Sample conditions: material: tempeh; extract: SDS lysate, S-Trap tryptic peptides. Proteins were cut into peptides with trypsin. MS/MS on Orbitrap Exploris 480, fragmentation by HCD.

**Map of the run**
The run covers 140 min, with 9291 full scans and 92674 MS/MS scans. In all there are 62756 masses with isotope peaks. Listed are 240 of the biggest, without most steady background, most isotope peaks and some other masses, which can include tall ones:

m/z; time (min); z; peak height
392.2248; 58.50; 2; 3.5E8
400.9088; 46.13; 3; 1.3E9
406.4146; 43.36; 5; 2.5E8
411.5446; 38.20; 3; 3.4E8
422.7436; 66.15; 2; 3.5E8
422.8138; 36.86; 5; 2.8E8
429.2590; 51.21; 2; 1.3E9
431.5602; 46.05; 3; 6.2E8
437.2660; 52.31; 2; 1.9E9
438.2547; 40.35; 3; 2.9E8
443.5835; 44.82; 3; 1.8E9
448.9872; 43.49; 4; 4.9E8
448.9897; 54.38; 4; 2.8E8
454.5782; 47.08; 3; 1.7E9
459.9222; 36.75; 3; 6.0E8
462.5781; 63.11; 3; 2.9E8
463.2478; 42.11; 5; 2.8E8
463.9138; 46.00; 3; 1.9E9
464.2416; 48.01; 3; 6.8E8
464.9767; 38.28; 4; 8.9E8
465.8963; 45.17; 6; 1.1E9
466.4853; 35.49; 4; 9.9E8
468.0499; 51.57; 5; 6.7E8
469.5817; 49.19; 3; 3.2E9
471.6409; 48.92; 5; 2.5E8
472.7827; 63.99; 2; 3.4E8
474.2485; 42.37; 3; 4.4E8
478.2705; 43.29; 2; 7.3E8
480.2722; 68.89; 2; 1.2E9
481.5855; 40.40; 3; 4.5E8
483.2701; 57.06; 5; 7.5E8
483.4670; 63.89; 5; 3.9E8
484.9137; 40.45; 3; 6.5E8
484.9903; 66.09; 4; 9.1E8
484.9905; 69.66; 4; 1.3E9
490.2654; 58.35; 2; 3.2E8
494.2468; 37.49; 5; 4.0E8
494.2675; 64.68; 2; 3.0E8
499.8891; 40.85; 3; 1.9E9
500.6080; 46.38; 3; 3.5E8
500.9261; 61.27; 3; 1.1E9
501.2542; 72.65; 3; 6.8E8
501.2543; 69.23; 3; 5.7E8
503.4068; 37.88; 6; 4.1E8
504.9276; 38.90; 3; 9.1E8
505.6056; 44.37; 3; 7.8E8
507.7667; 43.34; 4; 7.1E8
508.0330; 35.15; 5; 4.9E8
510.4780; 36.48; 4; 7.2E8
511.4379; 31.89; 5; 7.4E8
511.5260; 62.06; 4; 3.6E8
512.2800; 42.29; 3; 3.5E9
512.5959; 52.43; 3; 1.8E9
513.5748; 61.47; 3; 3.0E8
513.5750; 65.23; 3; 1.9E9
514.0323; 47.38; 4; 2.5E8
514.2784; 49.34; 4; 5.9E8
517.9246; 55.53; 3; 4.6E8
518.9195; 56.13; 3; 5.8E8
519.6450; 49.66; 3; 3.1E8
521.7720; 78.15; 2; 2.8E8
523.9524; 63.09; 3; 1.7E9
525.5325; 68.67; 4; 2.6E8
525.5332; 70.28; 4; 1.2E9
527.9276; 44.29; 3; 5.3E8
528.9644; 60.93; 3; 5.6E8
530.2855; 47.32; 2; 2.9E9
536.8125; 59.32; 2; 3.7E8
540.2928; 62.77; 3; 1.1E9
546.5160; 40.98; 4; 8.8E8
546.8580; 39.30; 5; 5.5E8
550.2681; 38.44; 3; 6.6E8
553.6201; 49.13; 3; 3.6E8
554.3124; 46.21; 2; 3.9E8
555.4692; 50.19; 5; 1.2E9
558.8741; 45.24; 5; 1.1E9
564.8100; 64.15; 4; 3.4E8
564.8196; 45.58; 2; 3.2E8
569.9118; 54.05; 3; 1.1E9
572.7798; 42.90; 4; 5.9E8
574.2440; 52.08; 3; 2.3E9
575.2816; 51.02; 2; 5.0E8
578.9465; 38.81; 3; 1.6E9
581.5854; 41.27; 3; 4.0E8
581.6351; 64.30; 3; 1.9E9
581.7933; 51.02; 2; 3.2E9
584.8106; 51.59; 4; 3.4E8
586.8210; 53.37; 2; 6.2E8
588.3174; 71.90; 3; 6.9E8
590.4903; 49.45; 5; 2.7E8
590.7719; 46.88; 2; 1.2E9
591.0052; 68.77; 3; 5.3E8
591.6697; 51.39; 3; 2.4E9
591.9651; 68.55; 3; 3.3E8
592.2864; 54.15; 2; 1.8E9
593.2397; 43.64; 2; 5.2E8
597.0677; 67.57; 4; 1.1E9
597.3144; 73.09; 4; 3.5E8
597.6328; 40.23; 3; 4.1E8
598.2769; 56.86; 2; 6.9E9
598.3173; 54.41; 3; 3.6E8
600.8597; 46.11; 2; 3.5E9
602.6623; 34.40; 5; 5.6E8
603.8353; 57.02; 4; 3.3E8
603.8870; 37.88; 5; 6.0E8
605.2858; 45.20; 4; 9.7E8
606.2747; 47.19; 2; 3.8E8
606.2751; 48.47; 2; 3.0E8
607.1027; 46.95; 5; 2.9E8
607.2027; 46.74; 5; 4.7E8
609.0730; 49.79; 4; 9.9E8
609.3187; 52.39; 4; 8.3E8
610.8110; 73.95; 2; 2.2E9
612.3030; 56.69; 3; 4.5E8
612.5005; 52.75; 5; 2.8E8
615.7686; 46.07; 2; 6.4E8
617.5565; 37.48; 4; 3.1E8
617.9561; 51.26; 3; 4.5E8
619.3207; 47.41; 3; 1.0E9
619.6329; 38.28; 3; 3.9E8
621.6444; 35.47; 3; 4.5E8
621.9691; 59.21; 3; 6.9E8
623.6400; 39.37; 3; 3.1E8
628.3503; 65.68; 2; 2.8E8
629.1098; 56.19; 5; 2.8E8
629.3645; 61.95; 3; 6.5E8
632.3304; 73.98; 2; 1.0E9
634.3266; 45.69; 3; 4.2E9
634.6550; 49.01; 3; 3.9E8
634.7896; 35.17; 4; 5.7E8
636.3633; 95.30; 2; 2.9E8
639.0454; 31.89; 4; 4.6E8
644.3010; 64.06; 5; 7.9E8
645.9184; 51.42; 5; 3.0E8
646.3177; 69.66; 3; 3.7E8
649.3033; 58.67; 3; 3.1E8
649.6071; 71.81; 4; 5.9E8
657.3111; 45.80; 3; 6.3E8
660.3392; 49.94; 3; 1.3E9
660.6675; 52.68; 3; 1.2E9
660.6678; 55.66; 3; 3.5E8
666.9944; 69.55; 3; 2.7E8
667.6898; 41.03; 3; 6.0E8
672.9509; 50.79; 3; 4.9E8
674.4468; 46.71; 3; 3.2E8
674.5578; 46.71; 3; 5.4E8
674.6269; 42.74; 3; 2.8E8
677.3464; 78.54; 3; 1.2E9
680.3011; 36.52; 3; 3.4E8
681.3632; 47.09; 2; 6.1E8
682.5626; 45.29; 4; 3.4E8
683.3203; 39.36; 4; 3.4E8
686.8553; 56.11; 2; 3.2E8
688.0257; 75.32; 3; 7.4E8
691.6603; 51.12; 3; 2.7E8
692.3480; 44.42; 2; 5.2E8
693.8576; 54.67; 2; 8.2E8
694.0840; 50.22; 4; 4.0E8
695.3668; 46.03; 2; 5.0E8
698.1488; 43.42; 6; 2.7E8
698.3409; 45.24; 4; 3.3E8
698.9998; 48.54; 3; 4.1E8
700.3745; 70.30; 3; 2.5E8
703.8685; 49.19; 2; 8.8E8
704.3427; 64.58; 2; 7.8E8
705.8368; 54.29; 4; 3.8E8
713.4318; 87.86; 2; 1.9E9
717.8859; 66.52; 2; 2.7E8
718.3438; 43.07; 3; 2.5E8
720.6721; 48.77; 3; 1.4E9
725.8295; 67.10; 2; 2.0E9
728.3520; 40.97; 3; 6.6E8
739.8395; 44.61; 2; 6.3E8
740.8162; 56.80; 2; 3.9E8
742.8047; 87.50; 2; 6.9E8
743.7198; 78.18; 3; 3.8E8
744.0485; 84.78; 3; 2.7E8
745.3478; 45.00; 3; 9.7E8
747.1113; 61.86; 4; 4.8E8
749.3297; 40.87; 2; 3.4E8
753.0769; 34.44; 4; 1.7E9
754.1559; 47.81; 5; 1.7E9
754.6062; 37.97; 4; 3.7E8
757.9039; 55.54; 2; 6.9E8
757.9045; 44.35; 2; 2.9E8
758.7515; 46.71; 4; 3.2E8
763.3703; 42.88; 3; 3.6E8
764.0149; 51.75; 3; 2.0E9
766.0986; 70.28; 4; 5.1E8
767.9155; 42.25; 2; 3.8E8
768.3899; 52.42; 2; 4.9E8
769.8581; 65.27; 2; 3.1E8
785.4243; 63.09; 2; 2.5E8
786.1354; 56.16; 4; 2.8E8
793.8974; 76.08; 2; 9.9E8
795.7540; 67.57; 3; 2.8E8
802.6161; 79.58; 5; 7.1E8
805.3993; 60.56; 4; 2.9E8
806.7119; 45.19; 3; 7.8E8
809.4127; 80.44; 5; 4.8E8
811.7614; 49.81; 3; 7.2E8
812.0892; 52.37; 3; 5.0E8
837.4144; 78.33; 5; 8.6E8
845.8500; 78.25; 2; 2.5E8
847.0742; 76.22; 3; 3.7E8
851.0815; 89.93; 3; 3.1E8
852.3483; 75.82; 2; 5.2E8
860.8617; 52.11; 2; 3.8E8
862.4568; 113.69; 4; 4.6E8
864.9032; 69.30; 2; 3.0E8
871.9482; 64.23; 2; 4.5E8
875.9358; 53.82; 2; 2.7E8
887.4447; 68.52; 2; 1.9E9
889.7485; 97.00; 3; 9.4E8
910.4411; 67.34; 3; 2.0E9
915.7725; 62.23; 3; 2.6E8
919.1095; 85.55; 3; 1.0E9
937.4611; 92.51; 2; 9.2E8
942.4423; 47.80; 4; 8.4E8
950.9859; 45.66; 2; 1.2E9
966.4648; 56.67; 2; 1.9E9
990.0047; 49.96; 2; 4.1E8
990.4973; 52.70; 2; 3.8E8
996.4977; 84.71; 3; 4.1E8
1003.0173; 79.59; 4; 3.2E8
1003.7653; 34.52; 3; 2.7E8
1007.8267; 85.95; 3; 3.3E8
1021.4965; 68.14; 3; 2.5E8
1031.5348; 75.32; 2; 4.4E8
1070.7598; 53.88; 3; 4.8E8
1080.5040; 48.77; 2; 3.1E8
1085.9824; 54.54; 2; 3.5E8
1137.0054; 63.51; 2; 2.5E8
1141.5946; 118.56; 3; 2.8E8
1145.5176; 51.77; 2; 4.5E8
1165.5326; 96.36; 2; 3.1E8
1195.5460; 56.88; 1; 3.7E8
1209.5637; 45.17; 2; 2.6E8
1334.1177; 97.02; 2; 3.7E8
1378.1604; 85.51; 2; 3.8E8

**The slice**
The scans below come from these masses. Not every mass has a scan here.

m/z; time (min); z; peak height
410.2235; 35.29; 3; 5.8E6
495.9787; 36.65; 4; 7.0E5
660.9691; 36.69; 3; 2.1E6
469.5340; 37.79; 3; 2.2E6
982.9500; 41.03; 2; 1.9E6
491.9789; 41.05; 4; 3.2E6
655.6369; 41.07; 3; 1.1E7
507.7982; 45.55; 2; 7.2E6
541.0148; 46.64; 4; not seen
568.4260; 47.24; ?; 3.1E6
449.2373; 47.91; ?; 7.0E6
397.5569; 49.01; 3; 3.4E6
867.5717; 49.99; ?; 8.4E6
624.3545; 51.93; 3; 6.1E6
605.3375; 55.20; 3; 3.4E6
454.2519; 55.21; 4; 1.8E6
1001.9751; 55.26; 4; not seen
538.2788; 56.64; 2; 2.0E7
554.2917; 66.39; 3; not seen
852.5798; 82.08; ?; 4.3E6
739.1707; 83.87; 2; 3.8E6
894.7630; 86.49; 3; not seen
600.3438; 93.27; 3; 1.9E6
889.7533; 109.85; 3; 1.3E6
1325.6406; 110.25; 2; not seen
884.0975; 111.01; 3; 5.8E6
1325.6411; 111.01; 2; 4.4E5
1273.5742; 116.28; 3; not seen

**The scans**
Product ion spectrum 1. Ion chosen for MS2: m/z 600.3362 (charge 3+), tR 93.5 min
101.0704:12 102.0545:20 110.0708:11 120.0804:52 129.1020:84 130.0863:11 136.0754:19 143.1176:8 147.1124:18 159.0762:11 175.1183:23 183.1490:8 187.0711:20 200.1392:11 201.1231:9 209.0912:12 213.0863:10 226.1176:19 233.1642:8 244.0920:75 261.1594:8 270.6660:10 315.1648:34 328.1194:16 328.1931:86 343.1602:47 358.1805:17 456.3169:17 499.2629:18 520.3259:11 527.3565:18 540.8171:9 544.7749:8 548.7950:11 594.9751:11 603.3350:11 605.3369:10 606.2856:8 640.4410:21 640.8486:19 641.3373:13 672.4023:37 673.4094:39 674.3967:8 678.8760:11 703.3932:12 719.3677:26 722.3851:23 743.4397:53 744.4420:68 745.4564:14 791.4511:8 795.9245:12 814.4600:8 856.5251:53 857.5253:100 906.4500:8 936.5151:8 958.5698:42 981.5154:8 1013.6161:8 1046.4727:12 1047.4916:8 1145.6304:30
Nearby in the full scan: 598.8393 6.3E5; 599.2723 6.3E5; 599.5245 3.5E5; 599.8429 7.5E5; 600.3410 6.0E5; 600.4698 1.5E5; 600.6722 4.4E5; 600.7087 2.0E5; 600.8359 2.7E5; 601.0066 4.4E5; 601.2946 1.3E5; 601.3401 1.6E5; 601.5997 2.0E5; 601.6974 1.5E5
Fragment assignments: 147.1124 = y1, 456.3169 = y4, 527.3565 = y5, 640.4410 = y6, 540.8171 = y10^2, 606.2856 = b6, 719.3677 = b7, 1046.4727 = b10, 129.1020 = y1-18, 130.0863 = y1-17, 120.0804 = imm(F)
Proposed peptides:
1. GGFKDTLPDDLLAPVLK	0.90

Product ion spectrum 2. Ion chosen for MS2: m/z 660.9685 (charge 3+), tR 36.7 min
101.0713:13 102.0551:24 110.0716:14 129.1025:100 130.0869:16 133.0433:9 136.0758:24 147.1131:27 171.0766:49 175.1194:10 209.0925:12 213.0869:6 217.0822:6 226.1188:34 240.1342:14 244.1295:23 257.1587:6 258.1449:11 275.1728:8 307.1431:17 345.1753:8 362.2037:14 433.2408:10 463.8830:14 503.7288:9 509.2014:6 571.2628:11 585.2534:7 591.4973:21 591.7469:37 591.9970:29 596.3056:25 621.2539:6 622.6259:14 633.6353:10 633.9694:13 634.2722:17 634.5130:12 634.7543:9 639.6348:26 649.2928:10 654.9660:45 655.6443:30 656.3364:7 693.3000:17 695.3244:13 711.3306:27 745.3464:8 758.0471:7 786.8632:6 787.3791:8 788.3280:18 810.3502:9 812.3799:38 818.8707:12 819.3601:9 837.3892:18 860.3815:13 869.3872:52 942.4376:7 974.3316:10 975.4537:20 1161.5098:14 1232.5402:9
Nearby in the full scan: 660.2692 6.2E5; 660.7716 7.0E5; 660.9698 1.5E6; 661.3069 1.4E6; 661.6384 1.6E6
Fragment assignments: 147.1131 = y1, 275.1728 = y2, 362.2037 = y3, 433.2408 = y4, 596.3056 = y5, 711.3306 = y6, 812.3799 = y7, 975.4537 = y8, 1161.5098 = y10, 1232.5402 = y11, 745.3464 = y13^2, 818.8707 = y14^2, 869.3872 = y15^2, 622.6259 = y16^3, 244.1295 = b2, 345.1753 = b3, 621.2539 = b5, 503.7288 = b9^2, 693.3000 = b12^2, 810.3502 = b14^2, 129.1025 = y1-18, 130.0869 = y1-17, 258.1449 = y2-17, 786.8632 = y14-64^2, 837.3892 = y15-64^2, 226.1188 = b2-18, 860.3815 = b8-17, 639.6348 = parent-64^3, 654.9660 = parent-18^3, 217.0822 = internal TD, 101.0713 = imm(Q), 102.0551 = imm(E), 136.0758 = imm(Y)
Proposed peptides:
1. DKTM[+15.9949]EKAGEYTDYASQK	0.99

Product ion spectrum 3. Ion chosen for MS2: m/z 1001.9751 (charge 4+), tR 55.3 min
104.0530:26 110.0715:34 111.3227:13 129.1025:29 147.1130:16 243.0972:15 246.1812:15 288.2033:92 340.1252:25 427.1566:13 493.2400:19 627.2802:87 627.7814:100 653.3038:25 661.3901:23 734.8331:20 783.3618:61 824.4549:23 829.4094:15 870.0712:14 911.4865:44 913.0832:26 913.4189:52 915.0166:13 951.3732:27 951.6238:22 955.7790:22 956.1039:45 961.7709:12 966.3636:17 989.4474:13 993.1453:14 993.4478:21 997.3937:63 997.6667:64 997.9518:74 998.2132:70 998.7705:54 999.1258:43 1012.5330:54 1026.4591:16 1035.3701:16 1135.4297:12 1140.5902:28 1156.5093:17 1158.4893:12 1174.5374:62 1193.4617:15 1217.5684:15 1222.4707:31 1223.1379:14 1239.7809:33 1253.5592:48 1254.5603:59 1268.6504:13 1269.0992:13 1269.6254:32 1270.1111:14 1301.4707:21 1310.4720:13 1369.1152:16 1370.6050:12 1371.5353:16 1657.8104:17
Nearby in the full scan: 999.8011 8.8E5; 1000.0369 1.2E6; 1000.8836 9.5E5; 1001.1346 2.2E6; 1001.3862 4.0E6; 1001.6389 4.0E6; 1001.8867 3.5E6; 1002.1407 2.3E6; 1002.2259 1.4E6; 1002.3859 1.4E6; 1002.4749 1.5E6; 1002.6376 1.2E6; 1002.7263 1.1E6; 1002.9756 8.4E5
Fragment assignments: 147.1130 = y1, 246.1812 = y2, 661.3901 = y6, 824.4549 = y7, 911.4865 = y8, 1012.5330 = y9, 1140.5902 = y10, 1268.6504 = y11, 1657.8104 = y14, 829.4094 = y14^2, 1269.0992 = y21^2, 243.0972 = b2, 493.2400 = b4, 653.3038 = b10^2, 734.8331 = b11^2, 783.3618 = b12^2, 1174.5374 = b18^2, 870.0712 = b20^3, 1369.1152 = b21^2, 913.0832 = b21^3, 129.1025 = y1-18, 110.0715 = imm(H), 913.4189 = b21^3+i
Proposed peptides:
1. [+42.0106]-AELHYQQQHQYPHRYPNDPYEQQTSYSTQVVK	0.90

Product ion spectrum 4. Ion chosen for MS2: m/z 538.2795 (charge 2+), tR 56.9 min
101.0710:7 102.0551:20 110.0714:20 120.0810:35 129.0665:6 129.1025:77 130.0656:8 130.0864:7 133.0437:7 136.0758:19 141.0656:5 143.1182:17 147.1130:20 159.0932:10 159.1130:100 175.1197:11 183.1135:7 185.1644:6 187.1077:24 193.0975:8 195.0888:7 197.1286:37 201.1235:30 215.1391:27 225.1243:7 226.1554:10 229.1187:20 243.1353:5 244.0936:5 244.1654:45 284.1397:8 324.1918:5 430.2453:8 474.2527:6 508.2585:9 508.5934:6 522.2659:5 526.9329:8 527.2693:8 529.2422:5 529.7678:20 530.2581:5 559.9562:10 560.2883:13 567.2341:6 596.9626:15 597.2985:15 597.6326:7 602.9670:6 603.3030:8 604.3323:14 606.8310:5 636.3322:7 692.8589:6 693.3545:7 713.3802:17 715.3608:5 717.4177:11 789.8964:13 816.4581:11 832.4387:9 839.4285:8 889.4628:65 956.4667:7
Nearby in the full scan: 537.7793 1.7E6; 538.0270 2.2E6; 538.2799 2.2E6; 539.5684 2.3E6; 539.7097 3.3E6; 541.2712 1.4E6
Fragment assignments: 147.1130 = y1, 604.3323 = y6, 717.4177 = y7, 832.4387 = y8, 889.4628 = y9, 187.1077 = b2, 129.1025 = y1-18, 130.0864 = y1-17, 159.1130 = a2, 529.7678 = parent-17^2
Proposed peptides:
1. SVGDLSAADLK	0.80
2. SVQFPSWPK	0.05
Different peptides fit this precursor.

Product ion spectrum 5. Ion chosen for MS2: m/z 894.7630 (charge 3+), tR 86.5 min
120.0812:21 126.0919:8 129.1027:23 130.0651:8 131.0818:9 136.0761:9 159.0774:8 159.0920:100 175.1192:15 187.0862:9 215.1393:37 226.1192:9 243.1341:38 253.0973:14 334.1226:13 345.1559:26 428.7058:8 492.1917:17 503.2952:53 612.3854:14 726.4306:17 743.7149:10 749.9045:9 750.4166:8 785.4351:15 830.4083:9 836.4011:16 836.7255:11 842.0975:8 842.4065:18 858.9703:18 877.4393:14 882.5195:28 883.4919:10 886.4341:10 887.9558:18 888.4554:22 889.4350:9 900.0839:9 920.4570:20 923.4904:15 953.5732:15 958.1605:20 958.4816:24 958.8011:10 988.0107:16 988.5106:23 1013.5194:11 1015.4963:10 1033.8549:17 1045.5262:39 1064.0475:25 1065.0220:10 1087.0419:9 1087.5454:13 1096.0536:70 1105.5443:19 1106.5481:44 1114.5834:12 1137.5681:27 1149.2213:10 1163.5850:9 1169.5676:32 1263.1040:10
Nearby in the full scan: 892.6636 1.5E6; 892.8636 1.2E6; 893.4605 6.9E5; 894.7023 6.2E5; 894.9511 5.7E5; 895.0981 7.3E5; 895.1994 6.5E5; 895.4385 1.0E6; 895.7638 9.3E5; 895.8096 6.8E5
Fragment assignments: 175.1192 = y1, 612.3854 = y5, 726.4306 = y6, 882.5195 = y8, 785.4351 = y14^2, 858.9703 = y15^2, 923.4904 = y16^2, 988.0107 = y17^2, 1045.5262 = y18^2, 1096.0536 = y19^2, 1169.5676 = y20^2, 159.0774 = b2, 345.1559 = b3, 492.1917 = b4, 1013.5194 = y18-64^2, 1064.0475 = y19-64^2, 1087.0419 = y19-18^2, 1087.5454 = y19-17^2, 1137.5681 = y20-64^2, 131.0818 = a2, 334.1226 = internal WM[+15.9949], 120.0812 = imm(F), 159.0920 = imm(W), 988.5106 = y17^2+i
Proposed peptides:
1. SAWM[+15.9949]TDEEFAREM[+15.9949]LAGVNPNLIR	0.99

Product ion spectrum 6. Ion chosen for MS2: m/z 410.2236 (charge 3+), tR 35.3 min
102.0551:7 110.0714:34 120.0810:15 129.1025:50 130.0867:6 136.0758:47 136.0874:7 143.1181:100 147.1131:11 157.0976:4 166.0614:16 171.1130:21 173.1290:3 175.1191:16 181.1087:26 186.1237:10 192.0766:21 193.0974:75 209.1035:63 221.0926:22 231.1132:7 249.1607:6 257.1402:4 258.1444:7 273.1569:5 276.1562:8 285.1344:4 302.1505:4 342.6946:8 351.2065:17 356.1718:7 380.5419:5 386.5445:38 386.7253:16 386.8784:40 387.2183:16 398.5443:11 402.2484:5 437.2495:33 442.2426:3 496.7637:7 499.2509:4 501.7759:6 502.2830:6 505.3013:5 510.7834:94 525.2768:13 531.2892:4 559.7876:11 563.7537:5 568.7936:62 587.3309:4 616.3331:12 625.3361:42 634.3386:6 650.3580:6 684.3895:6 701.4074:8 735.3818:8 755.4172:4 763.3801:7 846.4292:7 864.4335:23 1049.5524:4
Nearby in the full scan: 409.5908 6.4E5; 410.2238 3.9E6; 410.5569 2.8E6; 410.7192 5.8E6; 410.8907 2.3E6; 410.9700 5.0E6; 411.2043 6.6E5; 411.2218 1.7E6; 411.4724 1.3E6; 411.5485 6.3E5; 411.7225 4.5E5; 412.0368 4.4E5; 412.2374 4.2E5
Fragment assignments: 175.1191 = y1, 701.4074 = y6, 351.2065 = y6^2, 386.7253 = y7^2, 437.2495 = y8^2, 510.7834 = y9^2, 386.5445 = y10^3, 209.1035 = b2, 356.1718 = b3, 587.3309 = y5-17, 342.6946 = y6-17^2, 755.4172 = y7-17, 501.7759 = y9-18^2, 181.1087 = a2, 110.0714 = imm(H), 120.0810 = imm(F), 386.8784 = y10^3+i
Proposed peptides:
1. AHFTAPSSVRR	0.99
Apparently also in the isolation window: AVGYLSGKTEETKEK, 4+, precursor 410.72. Ions: 147.1131 = y1, 171.1130 = b2, 276.1562 = y2, 505.3013 = y4, 634.3386 = y5, 763.3801 = y6, 864.4335 = y7, 1049.5524 = y9

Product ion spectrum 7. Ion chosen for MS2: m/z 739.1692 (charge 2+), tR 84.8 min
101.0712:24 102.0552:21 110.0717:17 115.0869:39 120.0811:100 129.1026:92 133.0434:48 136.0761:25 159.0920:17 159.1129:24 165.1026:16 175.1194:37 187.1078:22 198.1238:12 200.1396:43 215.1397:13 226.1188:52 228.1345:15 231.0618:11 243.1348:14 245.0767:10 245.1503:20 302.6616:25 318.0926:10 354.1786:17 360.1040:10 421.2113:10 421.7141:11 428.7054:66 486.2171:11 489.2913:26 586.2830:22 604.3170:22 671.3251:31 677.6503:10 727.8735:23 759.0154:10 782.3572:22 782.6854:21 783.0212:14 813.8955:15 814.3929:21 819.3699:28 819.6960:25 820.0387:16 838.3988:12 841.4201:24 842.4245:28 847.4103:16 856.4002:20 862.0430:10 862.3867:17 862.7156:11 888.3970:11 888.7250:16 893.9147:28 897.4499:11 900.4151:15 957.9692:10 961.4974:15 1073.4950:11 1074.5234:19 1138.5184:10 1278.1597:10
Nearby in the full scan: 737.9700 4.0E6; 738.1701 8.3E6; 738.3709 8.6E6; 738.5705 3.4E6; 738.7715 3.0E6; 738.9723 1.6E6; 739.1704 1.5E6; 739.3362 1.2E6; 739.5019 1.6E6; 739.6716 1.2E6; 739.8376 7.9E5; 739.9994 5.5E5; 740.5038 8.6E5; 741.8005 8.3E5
Fragment assignments: none
Proposed peptides: no confident match

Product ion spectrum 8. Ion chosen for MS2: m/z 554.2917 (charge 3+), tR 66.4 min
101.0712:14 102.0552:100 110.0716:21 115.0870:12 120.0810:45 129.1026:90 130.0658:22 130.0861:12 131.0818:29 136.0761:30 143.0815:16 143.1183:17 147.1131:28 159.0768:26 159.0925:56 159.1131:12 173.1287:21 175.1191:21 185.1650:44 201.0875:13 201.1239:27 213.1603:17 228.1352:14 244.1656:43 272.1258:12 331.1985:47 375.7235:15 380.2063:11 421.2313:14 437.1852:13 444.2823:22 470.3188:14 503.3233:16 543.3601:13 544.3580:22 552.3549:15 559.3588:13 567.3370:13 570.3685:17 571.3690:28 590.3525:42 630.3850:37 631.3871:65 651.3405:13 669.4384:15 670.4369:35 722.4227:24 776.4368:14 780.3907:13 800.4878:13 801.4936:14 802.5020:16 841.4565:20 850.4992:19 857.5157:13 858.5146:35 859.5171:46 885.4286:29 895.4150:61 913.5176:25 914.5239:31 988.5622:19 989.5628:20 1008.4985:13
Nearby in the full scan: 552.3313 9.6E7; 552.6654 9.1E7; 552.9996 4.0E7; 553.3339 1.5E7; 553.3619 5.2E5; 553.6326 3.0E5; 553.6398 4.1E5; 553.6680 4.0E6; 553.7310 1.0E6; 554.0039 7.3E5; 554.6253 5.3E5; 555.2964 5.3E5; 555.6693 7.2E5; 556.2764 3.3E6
Fragment assignments: 147.1131 = y1, 503.3233 = y5, 590.3525 = y6, 776.4368 = y7, 228.1352 = b3, 885.4286 = b9, 129.1026 = y1-18, 130.0861 = y1-17, 380.2063 = y7-17^2, 159.0925 = imm(W)
Proposed peptides:
1. GGLLKDDADWSTVGVK	0.90

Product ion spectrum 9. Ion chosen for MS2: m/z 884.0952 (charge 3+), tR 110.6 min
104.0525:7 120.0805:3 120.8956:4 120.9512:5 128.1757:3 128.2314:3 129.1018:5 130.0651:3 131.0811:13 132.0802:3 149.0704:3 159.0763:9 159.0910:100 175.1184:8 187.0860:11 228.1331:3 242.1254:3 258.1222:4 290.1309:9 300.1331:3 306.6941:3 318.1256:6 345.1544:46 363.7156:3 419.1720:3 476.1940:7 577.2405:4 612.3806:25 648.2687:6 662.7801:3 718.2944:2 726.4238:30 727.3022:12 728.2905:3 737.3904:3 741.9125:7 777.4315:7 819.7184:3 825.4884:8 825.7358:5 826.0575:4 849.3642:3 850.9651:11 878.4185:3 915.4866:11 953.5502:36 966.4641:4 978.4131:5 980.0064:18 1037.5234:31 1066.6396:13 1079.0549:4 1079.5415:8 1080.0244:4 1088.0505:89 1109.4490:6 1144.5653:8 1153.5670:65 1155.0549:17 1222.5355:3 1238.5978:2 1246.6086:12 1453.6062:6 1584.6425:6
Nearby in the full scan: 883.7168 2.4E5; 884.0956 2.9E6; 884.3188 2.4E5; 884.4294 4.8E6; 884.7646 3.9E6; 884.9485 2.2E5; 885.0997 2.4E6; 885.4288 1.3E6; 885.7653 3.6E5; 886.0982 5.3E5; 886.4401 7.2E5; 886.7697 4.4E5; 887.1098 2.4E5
Compared with scan 5, this peptide measures about 32.00 Da lighter. Shared peaks include scan 5's b2, b3, y1, y5 and y6. Moved by the same mass, divided by the ion's charge: that scan's y20^2 to 1153.5670.
Fragment assignments: 175.1184 = y1, 612.3806 = y5, 306.6941 = y5^2, 726.4238 = y6, 363.7156 = y6^2, 825.4884 = y7, 953.5502 = y9, 1066.6396 = y10, 741.9125 = y13^2, 777.4315 = y14^2, 850.9651 = y15^2, 915.4866 = y16^2, 980.0064 = y17^2, 1037.5234 = y18^2, 1088.0505 = y19^2, 1153.5670 = y20^2, 1246.6086 = y21^2, 159.0763 = b2, 345.1544 = b3, 476.1940 = b4, 577.2405 = b5, 662.7801 = b11^2, 1453.6062 = b12, 727.3022 = b12^2, 1584.6425 = b13, 849.3642 = b14^2, 1079.5415 = y19-17^2, 1144.5653 = y20-18^2, 718.2944 = b12-18^2, 131.0811 = a2, 878.4185 = parent-17^3, 228.1331 = internal NL, 258.1222 = internal AW, 290.1309 = internal WM-28, 318.1256 = internal WM, 419.1720 = internal WMT, 104.0525 = imm(M), 120.0805 = imm(F), 159.0910 = imm(W)
Proposed peptides:
1. SAWMTDEEFAREMLAGVNPNLIR	0.99

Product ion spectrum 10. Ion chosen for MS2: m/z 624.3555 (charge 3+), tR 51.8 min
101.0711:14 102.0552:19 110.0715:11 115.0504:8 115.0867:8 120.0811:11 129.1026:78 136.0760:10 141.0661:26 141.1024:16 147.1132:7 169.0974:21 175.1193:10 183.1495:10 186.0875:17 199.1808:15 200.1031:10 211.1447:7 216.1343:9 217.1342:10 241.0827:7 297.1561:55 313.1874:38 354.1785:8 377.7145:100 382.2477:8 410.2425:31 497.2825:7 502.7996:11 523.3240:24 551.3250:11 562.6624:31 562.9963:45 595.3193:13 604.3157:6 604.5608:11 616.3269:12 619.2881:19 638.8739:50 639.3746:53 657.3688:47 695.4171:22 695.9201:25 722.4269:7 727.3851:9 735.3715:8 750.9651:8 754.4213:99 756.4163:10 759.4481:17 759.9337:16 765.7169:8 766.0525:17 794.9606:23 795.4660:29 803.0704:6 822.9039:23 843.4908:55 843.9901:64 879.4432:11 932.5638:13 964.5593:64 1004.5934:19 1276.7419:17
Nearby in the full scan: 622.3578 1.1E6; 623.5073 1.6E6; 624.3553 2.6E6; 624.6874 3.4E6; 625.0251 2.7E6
Fragment assignments: 175.1193 = y1, 657.3688 = y6, 754.4213 = y7, 377.7145 = y7^2, 964.5593 = y9, 1276.7419 = y12, 638.8739 = y12^2, 695.4171 = y13^2, 759.4481 = y14^2, 794.9606 = y15^2, 843.4908 = y16^2, 562.6624 = y16^3, 115.0504 = b2, 186.0875 = b3, 354.1785 = b5, 595.3193 = b7, 297.1561 = internal PAQ, 313.1874 = internal AQL, 410.2425 = internal PAQL, 523.3240 = internal PSKPL, 101.0711 = imm(Q), 562.9963 = y16^3+i, 639.3746 = y12^2+i, 695.9201 = y13^2+i, 795.4660 = y15^2+i, 843.9901 = y16^2+i
Proposed peptides:
1. GGAPAQLPSKPLPPSQAVR	0.99

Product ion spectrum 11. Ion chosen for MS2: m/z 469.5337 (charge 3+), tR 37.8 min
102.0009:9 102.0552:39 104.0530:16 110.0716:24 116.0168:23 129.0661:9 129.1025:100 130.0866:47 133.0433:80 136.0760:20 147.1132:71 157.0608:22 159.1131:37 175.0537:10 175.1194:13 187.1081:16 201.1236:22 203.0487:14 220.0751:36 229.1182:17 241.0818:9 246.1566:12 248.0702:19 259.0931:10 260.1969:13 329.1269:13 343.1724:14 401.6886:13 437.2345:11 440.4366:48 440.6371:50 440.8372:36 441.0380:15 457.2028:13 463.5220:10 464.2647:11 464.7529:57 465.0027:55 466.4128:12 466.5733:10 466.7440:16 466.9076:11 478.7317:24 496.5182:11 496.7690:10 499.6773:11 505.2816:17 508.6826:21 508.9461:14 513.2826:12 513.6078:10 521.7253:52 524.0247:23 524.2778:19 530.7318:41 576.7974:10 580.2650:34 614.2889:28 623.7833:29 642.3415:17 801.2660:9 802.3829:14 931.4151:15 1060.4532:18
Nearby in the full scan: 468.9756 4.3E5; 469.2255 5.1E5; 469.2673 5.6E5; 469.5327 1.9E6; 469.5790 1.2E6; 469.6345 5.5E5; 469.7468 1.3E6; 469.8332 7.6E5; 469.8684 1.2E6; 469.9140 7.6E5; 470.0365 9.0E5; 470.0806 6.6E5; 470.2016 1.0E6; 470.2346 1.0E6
Fragment assignments: 147.1132 = y1, 260.1969 = y2, 505.2816 = y4, 642.3415 = y5, 401.6886 = y6^2, 931.4151 = y7, 1060.4532 = y8, 530.7318 = y8^2, 580.2650 = y9^2, 623.7833 = y10^2, 248.0702 = b2, 508.6826 = b8^2, 129.1025 = y1-18, 130.0866 = y1-17, 457.2028 = y7-18^2, 521.7253 = y8-18^2, 329.1269 = b3-18, 499.6773 = b8-18^2, 133.0433 = a1, 220.0751 = a2, 159.1131 = internal SV-28, 187.1081 = internal SV, 201.1236 = internal VE-28, 229.1182 = internal VE, 241.0818 = internal EE-18, 259.0931 = internal EE, 102.0552 = imm(E), 104.0530 = imm(M), 110.0716 = imm(H)
Proposed peptides:
1. C[+57.0215]SVEEC[+57.0215]HNMIK	0.99

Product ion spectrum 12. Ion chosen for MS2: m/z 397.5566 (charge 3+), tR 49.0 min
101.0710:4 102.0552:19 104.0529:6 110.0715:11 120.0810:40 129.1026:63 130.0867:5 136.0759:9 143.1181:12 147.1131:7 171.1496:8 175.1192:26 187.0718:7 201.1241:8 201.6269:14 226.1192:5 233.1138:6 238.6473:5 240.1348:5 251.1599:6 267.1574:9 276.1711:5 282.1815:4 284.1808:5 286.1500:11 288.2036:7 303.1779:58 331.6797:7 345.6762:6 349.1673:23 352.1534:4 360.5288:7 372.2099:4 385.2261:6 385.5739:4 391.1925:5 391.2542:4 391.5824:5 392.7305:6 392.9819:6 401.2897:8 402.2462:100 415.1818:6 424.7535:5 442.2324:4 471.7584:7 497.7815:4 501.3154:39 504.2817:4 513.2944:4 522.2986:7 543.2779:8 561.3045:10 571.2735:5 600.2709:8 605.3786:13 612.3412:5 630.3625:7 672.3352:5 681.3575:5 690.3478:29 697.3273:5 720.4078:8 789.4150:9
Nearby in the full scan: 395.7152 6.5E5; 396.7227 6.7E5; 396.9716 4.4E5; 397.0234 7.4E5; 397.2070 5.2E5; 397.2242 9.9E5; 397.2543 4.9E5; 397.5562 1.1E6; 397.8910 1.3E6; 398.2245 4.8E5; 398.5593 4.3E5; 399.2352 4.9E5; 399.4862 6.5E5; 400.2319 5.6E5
Fragment assignments: 175.1192 = y1, 303.1779 = y2, 402.2462 = y3, 201.6269 = y3^2, 501.3154 = y4, 251.1599 = y4^2, 630.3625 = y5, 522.2986 = y9^2, 276.1711 = b2, 504.2817 = b4, 561.3045 = b5, 690.3478 = b6, 345.6762 = b6^2, 789.4150 = b7, 286.1500 = y2-17, 612.3412 = y5-18, 513.2944 = y9-18^2, 672.3352 = b6-18, 187.0718 = internal GE, 415.1818 = internal DLGE, 101.0710 = imm(Q), 102.0552 = imm(E), 120.0810 = imm(F)
Proposed peptides:
1. FKDLGEVVQR	0.99

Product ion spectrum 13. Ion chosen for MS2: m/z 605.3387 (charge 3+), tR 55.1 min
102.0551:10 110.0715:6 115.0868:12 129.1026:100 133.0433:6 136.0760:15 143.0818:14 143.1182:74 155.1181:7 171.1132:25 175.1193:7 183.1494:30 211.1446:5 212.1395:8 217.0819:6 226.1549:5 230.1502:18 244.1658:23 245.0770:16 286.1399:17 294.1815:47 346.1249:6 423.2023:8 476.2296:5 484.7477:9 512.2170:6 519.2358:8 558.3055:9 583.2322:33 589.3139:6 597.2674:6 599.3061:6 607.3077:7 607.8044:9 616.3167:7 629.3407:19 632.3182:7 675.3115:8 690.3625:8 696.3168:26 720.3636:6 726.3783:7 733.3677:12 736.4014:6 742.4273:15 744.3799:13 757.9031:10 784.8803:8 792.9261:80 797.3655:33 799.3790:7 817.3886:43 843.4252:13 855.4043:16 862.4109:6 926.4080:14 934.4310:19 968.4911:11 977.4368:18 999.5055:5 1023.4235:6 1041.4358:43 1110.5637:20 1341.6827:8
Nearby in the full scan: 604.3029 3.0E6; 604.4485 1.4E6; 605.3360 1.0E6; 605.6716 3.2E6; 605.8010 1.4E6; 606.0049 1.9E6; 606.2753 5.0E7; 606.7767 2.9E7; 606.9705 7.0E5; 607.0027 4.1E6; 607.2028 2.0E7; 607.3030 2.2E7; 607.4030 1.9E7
Fragment assignments: 244.1658 = y2, 558.3055 = y5, 629.3407 = y6, 742.4273 = y7, 792.9261 = y14^2, 230.1502 = b2, 129.1026 = y1-18, 226.1549 = y2-18, 212.1395 = b2-18, 102.0551 = imm(E), 136.0760 = imm(Y)
Proposed peptides:
1. TKPPKEEYVIAGWAPK	0.90

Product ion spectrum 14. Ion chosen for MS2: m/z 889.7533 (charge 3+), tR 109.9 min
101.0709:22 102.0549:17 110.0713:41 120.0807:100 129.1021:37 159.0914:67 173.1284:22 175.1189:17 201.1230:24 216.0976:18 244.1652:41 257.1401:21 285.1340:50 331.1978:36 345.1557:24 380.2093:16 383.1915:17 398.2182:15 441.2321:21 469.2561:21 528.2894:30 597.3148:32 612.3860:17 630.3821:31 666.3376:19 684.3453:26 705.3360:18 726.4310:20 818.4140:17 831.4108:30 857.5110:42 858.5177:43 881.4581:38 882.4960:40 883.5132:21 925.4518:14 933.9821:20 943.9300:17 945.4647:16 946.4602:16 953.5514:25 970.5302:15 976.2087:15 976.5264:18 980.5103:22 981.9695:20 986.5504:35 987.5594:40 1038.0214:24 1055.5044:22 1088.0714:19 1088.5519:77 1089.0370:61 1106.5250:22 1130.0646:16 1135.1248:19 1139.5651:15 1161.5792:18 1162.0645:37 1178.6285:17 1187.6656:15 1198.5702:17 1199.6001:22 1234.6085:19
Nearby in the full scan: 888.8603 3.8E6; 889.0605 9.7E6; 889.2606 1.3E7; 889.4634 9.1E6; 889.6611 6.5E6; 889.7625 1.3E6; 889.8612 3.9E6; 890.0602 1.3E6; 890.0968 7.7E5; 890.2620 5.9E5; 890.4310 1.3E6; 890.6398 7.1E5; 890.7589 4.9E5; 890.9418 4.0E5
Fragment assignments: 175.1189 = y1, 612.3860 = y5, 883.5132 = y8, 980.5103 = y17^2, 1038.0214 = y18^2, 1088.5519 = y19^2, 1162.0645 = y20^2, 345.1557 = b3, 469.2561 = y9-17^2, 1130.0646 = y20-64^2, 102.0549 = imm(E), 120.0807 = imm(F), 159.0914 = imm(W)
Proposed peptides:
1. SAWM[+15.9949]TDEEFAREMLAGVN[+0.9840]PNLIR	0.25

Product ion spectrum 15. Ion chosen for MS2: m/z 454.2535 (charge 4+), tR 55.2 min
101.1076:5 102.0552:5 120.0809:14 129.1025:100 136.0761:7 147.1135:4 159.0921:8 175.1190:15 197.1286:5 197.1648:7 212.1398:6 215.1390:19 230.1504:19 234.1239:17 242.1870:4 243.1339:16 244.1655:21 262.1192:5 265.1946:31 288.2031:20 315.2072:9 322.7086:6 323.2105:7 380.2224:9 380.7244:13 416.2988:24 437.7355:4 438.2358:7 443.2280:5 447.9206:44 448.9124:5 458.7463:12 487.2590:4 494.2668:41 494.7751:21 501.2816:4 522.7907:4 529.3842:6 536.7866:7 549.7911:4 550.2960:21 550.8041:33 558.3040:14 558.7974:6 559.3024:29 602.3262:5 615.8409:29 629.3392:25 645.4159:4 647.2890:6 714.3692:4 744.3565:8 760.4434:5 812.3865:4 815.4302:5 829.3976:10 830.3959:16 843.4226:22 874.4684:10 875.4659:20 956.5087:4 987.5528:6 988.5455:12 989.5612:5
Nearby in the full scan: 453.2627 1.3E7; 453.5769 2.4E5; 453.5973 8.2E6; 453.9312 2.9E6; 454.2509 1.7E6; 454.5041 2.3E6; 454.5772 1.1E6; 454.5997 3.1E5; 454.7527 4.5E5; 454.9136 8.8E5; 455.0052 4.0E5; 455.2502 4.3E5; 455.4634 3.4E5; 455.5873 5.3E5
The same neutral mass as scan 13, at another charge and at about the same time. The peaks in common include scan 13's b2, y2, y5 and y6.
Fragment assignments: 147.1135 = y1, 244.1655 = y2, 315.2072 = y3, 501.2816 = y4, 558.3040 = y5, 629.3392 = y6, 230.1504 = b2, 487.2590 = b8^2, 536.7866 = b9^2, 129.1025 = y1-18, 494.2668 = y9-17^2, 558.7974 = y10-17^2, 212.1398 = b2-18, 323.2105 = internal KPP, 744.3565 = internal PPKEEY, 101.1076 = imm(K), 102.0552 = imm(E), 136.0761 = imm(Y), 159.0921 = imm(W)
Proposed peptides:
1. TKPPKEEYVIAGWAPK	0.99
Apparently also in the isolation window: KLEIDDDLKLR, 3+, precursor 453.26. Ions: 175.1190 = y1, 242.1870 = b2, 288.2031 = y2, 416.2988 = y3, 529.3842 = y4, 714.3692 = b6, 829.3976 = b7, 874.4684 = y7, 987.5528 = y8

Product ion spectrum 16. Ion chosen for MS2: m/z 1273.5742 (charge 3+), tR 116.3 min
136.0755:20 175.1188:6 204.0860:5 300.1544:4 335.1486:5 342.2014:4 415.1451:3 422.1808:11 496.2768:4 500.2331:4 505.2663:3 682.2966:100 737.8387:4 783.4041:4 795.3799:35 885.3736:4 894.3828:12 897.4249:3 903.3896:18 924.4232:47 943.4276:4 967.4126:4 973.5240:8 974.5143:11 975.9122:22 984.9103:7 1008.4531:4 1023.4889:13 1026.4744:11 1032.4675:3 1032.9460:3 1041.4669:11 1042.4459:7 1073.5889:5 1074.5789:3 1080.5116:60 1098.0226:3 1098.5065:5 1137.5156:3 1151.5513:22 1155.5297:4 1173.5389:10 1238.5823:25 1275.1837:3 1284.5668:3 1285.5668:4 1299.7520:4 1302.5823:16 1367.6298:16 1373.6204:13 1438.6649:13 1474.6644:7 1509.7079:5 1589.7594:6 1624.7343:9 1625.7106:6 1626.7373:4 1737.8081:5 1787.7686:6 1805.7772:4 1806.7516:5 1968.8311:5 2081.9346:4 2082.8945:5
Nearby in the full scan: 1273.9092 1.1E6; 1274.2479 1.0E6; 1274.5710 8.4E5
Fragment assignments: 175.1188 = y1, 335.1486 = y2, 422.1808 = y3, 682.2966 = y5, 795.3799 = y6, 924.4232 = y7, 1023.4889 = y8, 1080.5116 = y9, 1151.5513 = y10, 1238.5823 = y11, 1367.6298 = y12, 1438.6649 = y13, 1509.7079 = y14, 1624.7343 = y15, 1737.8081 = y16, 496.2768 = b5, 897.4249 = b9, 1026.4744 = b10, 1173.5389 = b11, 1302.5823 = b12, 1373.6204 = b13, 1474.6644 = b14, 1805.7772 = b17, 1968.8311 = b18, 2081.9346 = b19, 1008.4531 = b10-18, 1155.5297 = b11-18, 1284.5668 = b12-18, 1285.5668 = b12-17, 1787.7686 = b17-18, 300.1544 = internal LDA, 342.2014 = internal ILD, 505.2663 = internal YILD, 136.0755 = imm(Y)
Proposed peptides:
1. LIGPDGTENEFEATDDTYILDAAESAGVELPYSC[+57.0215]R	0.99

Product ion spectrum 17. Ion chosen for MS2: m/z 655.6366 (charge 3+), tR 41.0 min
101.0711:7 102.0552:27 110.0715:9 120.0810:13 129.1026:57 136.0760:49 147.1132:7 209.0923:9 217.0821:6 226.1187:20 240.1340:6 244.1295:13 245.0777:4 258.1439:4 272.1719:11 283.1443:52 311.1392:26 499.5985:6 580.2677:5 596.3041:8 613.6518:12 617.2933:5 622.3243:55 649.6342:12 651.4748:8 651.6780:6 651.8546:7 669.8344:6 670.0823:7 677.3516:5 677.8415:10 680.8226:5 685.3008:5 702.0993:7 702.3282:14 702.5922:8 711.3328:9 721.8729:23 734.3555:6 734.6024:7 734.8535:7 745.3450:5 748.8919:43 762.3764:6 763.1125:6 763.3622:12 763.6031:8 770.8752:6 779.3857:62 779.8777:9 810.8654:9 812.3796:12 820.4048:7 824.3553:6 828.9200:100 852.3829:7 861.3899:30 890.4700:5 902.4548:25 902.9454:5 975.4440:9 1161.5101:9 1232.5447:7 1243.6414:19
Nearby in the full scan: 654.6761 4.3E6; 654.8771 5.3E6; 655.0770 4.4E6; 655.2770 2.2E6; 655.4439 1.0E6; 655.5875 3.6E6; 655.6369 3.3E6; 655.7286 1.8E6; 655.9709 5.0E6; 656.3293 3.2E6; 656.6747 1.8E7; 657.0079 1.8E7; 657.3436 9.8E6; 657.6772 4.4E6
Relative to scan 2, this peptide measures about 16.00 Da lighter. The peaks in common include scan 2's y1, y5, y6, y7, y8, y10, y11 and y13^2. Shifted by that mass, divided by the ion's charge: scan 2's b12^2 to 685.3008, y14^2 to 810.8654, y15^2 to 861.3899, y16^3 to 617.2933.
Fragment assignments: 147.1132 = y1, 596.3041 = y5, 711.3328 = y6, 812.3796 = y7, 975.4440 = y8, 1161.5101 = y10, 1232.5447 = y11, 680.8226 = y12^2, 745.3450 = y13^2, 810.8654 = y14^2, 861.3899 = y15^2, 617.2933 = y16^3, 244.1295 = b2, 685.3008 = b12^2, 129.1026 = y1-18, 258.1439 = y2-17, 852.3829 = y15-18^2, 226.1187 = b2-18, 649.6342 = parent-18^3, 101.0711 = imm(Q), 102.0552 = imm(E), 136.0760 = imm(Y)
Proposed peptides:
1. DKTMEKAGEYTDYASQK	0.99

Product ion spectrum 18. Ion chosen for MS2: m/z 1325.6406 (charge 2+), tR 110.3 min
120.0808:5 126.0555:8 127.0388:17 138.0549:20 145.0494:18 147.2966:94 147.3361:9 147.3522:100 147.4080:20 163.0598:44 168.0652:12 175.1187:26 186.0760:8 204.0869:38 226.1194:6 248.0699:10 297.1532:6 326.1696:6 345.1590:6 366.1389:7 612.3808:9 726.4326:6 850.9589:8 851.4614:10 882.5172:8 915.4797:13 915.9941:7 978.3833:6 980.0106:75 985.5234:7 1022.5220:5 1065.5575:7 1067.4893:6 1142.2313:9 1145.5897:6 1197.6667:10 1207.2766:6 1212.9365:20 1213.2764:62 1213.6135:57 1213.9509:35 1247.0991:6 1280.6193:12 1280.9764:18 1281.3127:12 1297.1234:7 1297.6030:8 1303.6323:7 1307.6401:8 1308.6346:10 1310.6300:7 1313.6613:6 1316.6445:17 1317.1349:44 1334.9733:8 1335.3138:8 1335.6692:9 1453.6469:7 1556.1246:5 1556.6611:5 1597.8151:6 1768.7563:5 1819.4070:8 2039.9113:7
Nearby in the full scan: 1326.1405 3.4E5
The same neutral mass as scan 9, in a different charge state and at about the same time. The peaks in common include scan 9's b3, y1, y5, y6, y15^2, y16^2 and y17^2.
Fragment assignments: 175.1187 = y1, 612.3808 = y5, 726.4326 = y6, 882.5172 = y8, 1197.6667 = y11, 850.9589 = y15^2, 915.4797 = y16^2, 980.0106 = y17^2, 345.1590 = b3, 1768.7563 = b15, 1316.6445 = parent-18^2, 1317.1349 = parent-17^2, 120.0808 = imm(F), 851.4614 = y15^2+i
Proposed peptides:
1. SAWMTDEEFAREMLAGVNPNLIR	0.90

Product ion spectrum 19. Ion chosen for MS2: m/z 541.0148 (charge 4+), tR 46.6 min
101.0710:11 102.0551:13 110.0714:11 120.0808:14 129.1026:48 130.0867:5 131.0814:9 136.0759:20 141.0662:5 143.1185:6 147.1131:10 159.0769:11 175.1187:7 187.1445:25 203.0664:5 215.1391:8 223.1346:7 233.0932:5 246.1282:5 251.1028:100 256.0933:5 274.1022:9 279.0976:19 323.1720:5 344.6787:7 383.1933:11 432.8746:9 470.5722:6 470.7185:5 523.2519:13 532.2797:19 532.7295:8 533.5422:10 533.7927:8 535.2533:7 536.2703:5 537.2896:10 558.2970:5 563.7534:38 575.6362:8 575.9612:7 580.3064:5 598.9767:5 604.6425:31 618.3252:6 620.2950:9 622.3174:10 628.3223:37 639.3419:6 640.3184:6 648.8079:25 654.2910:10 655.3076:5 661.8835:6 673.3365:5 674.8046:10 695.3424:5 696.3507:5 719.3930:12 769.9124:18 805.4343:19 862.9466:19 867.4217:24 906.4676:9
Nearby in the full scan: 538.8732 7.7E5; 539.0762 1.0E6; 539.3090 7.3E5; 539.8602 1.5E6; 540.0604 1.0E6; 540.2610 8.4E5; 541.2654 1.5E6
Fragment assignments: 147.1131 = y1, 580.3064 = y5, 695.3424 = y6, 661.8835 = y12^2, 719.3930 = y13^2, 769.9124 = y14^2, 805.4343 = y15^2, 537.2896 = y15^3, 862.9466 = y16^2, 575.6362 = y16^3, 906.4676 = y17^2, 604.6425 = y17^3, 628.3223 = y18^3, 279.0976 = b2, 129.1026 = y1-18, 130.0867 = y1-17, 251.1028 = a2, 131.0814 = internal AS-28, 141.0662 = internal AS-18, 159.0769 = internal AS, 203.0664 = internal SD, 256.0933 = internal ASD-18, 274.1022 = internal ASD, 101.0710 = imm(Q), 136.0759 = imm(Y)
Proposed peptides:
1. DYASDATDAAKKTKDYAAQK	0.99

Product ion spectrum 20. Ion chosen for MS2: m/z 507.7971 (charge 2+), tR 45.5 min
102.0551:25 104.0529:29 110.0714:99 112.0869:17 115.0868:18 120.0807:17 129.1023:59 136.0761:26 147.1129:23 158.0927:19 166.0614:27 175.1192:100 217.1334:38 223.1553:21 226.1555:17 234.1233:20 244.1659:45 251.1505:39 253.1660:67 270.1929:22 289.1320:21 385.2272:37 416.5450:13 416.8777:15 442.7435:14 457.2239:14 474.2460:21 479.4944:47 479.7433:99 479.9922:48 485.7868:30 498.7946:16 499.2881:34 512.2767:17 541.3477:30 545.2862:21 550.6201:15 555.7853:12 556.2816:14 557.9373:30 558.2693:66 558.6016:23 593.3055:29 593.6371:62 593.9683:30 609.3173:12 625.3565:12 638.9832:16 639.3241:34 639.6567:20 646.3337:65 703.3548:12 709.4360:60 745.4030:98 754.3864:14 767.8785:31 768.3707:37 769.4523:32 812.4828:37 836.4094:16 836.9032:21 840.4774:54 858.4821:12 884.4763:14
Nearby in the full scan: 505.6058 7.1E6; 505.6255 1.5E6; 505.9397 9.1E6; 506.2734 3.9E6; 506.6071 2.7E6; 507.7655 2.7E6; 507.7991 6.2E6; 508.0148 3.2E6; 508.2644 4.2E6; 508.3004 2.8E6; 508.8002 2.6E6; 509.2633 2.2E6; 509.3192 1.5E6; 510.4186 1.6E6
Fragment assignments: 175.1192 = y1, 474.2460 = y4, 545.2862 = y5, 646.3337 = y6, 745.4030 = y7, 270.1929 = b2, 541.3477 = b5, 709.4360 = b7, 840.4774 = b8, 158.0927 = y1-17, 289.1320 = y2-17, 457.2239 = y4-17, 884.4763 = y8-17, 442.7435 = y8-17^2, 253.1660 = b2-17, 812.4828 = a8, 498.7946 = parent-18^2, 499.2881 = parent-17^2, 104.0529 = imm(M), 112.0869 = imm(R-17)
Proposed peptides:
1. LRVTAPAMR	0.99

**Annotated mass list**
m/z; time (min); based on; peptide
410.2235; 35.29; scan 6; AHFTAPSSVRR
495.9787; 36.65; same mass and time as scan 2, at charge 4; DKTM[+15.9949]EKAGEYTDYASQK
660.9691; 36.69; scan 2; DKTM[+15.9949]EKAGEYTDYASQK
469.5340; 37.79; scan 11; C[+57.0215]SVEEC[+57.0215]HNMIK
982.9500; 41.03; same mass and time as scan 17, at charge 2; DKTMEKAGEYTDYASQK
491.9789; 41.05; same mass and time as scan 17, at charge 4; DKTMEKAGEYTDYASQK
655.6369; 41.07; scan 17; DKTMEKAGEYTDYASQK
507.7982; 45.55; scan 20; LRVTAPAMR
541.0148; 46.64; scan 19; DYASDATDAAKKTKDYAAQK
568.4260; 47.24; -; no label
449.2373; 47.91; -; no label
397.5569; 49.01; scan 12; FKDLGEVVQR
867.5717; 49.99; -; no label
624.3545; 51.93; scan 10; GGAPAQLPSKPLPPSQAVR
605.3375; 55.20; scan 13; TKPPKEEYVIAGWAPK
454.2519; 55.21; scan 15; TKPPKEEYVIAGWAPK
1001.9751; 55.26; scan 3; [+42.0106]-AELHYQQQHQYPHRYPNDPYEQQTSYSTQVVK
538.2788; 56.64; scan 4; SVGDLSAADLK (uncertain)
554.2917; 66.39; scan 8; GGLLKDDADWSTVGVK
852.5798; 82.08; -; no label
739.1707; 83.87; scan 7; no label
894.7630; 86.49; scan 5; SAWM[+15.9949]TDEEFAREM[+15.9949]LAGVNPNLIR
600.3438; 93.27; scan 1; GGFKDTLPDDLLAPVLK
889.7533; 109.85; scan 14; SAWM[+15.9949]TDEEFAREMLAGVN[+0.9840]PNLIR (only a guess)
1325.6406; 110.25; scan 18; SAWMTDEEFAREMLAGVNPNLIR
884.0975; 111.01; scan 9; SAWMTDEEFAREMLAGVNPNLIR
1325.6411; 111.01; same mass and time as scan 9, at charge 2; SAWMTDEEFAREMLAGVNPNLIR
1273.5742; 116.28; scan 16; LIGPDGTENEFEATDDTYILDAAESAGVELPYSC[+57.0215]R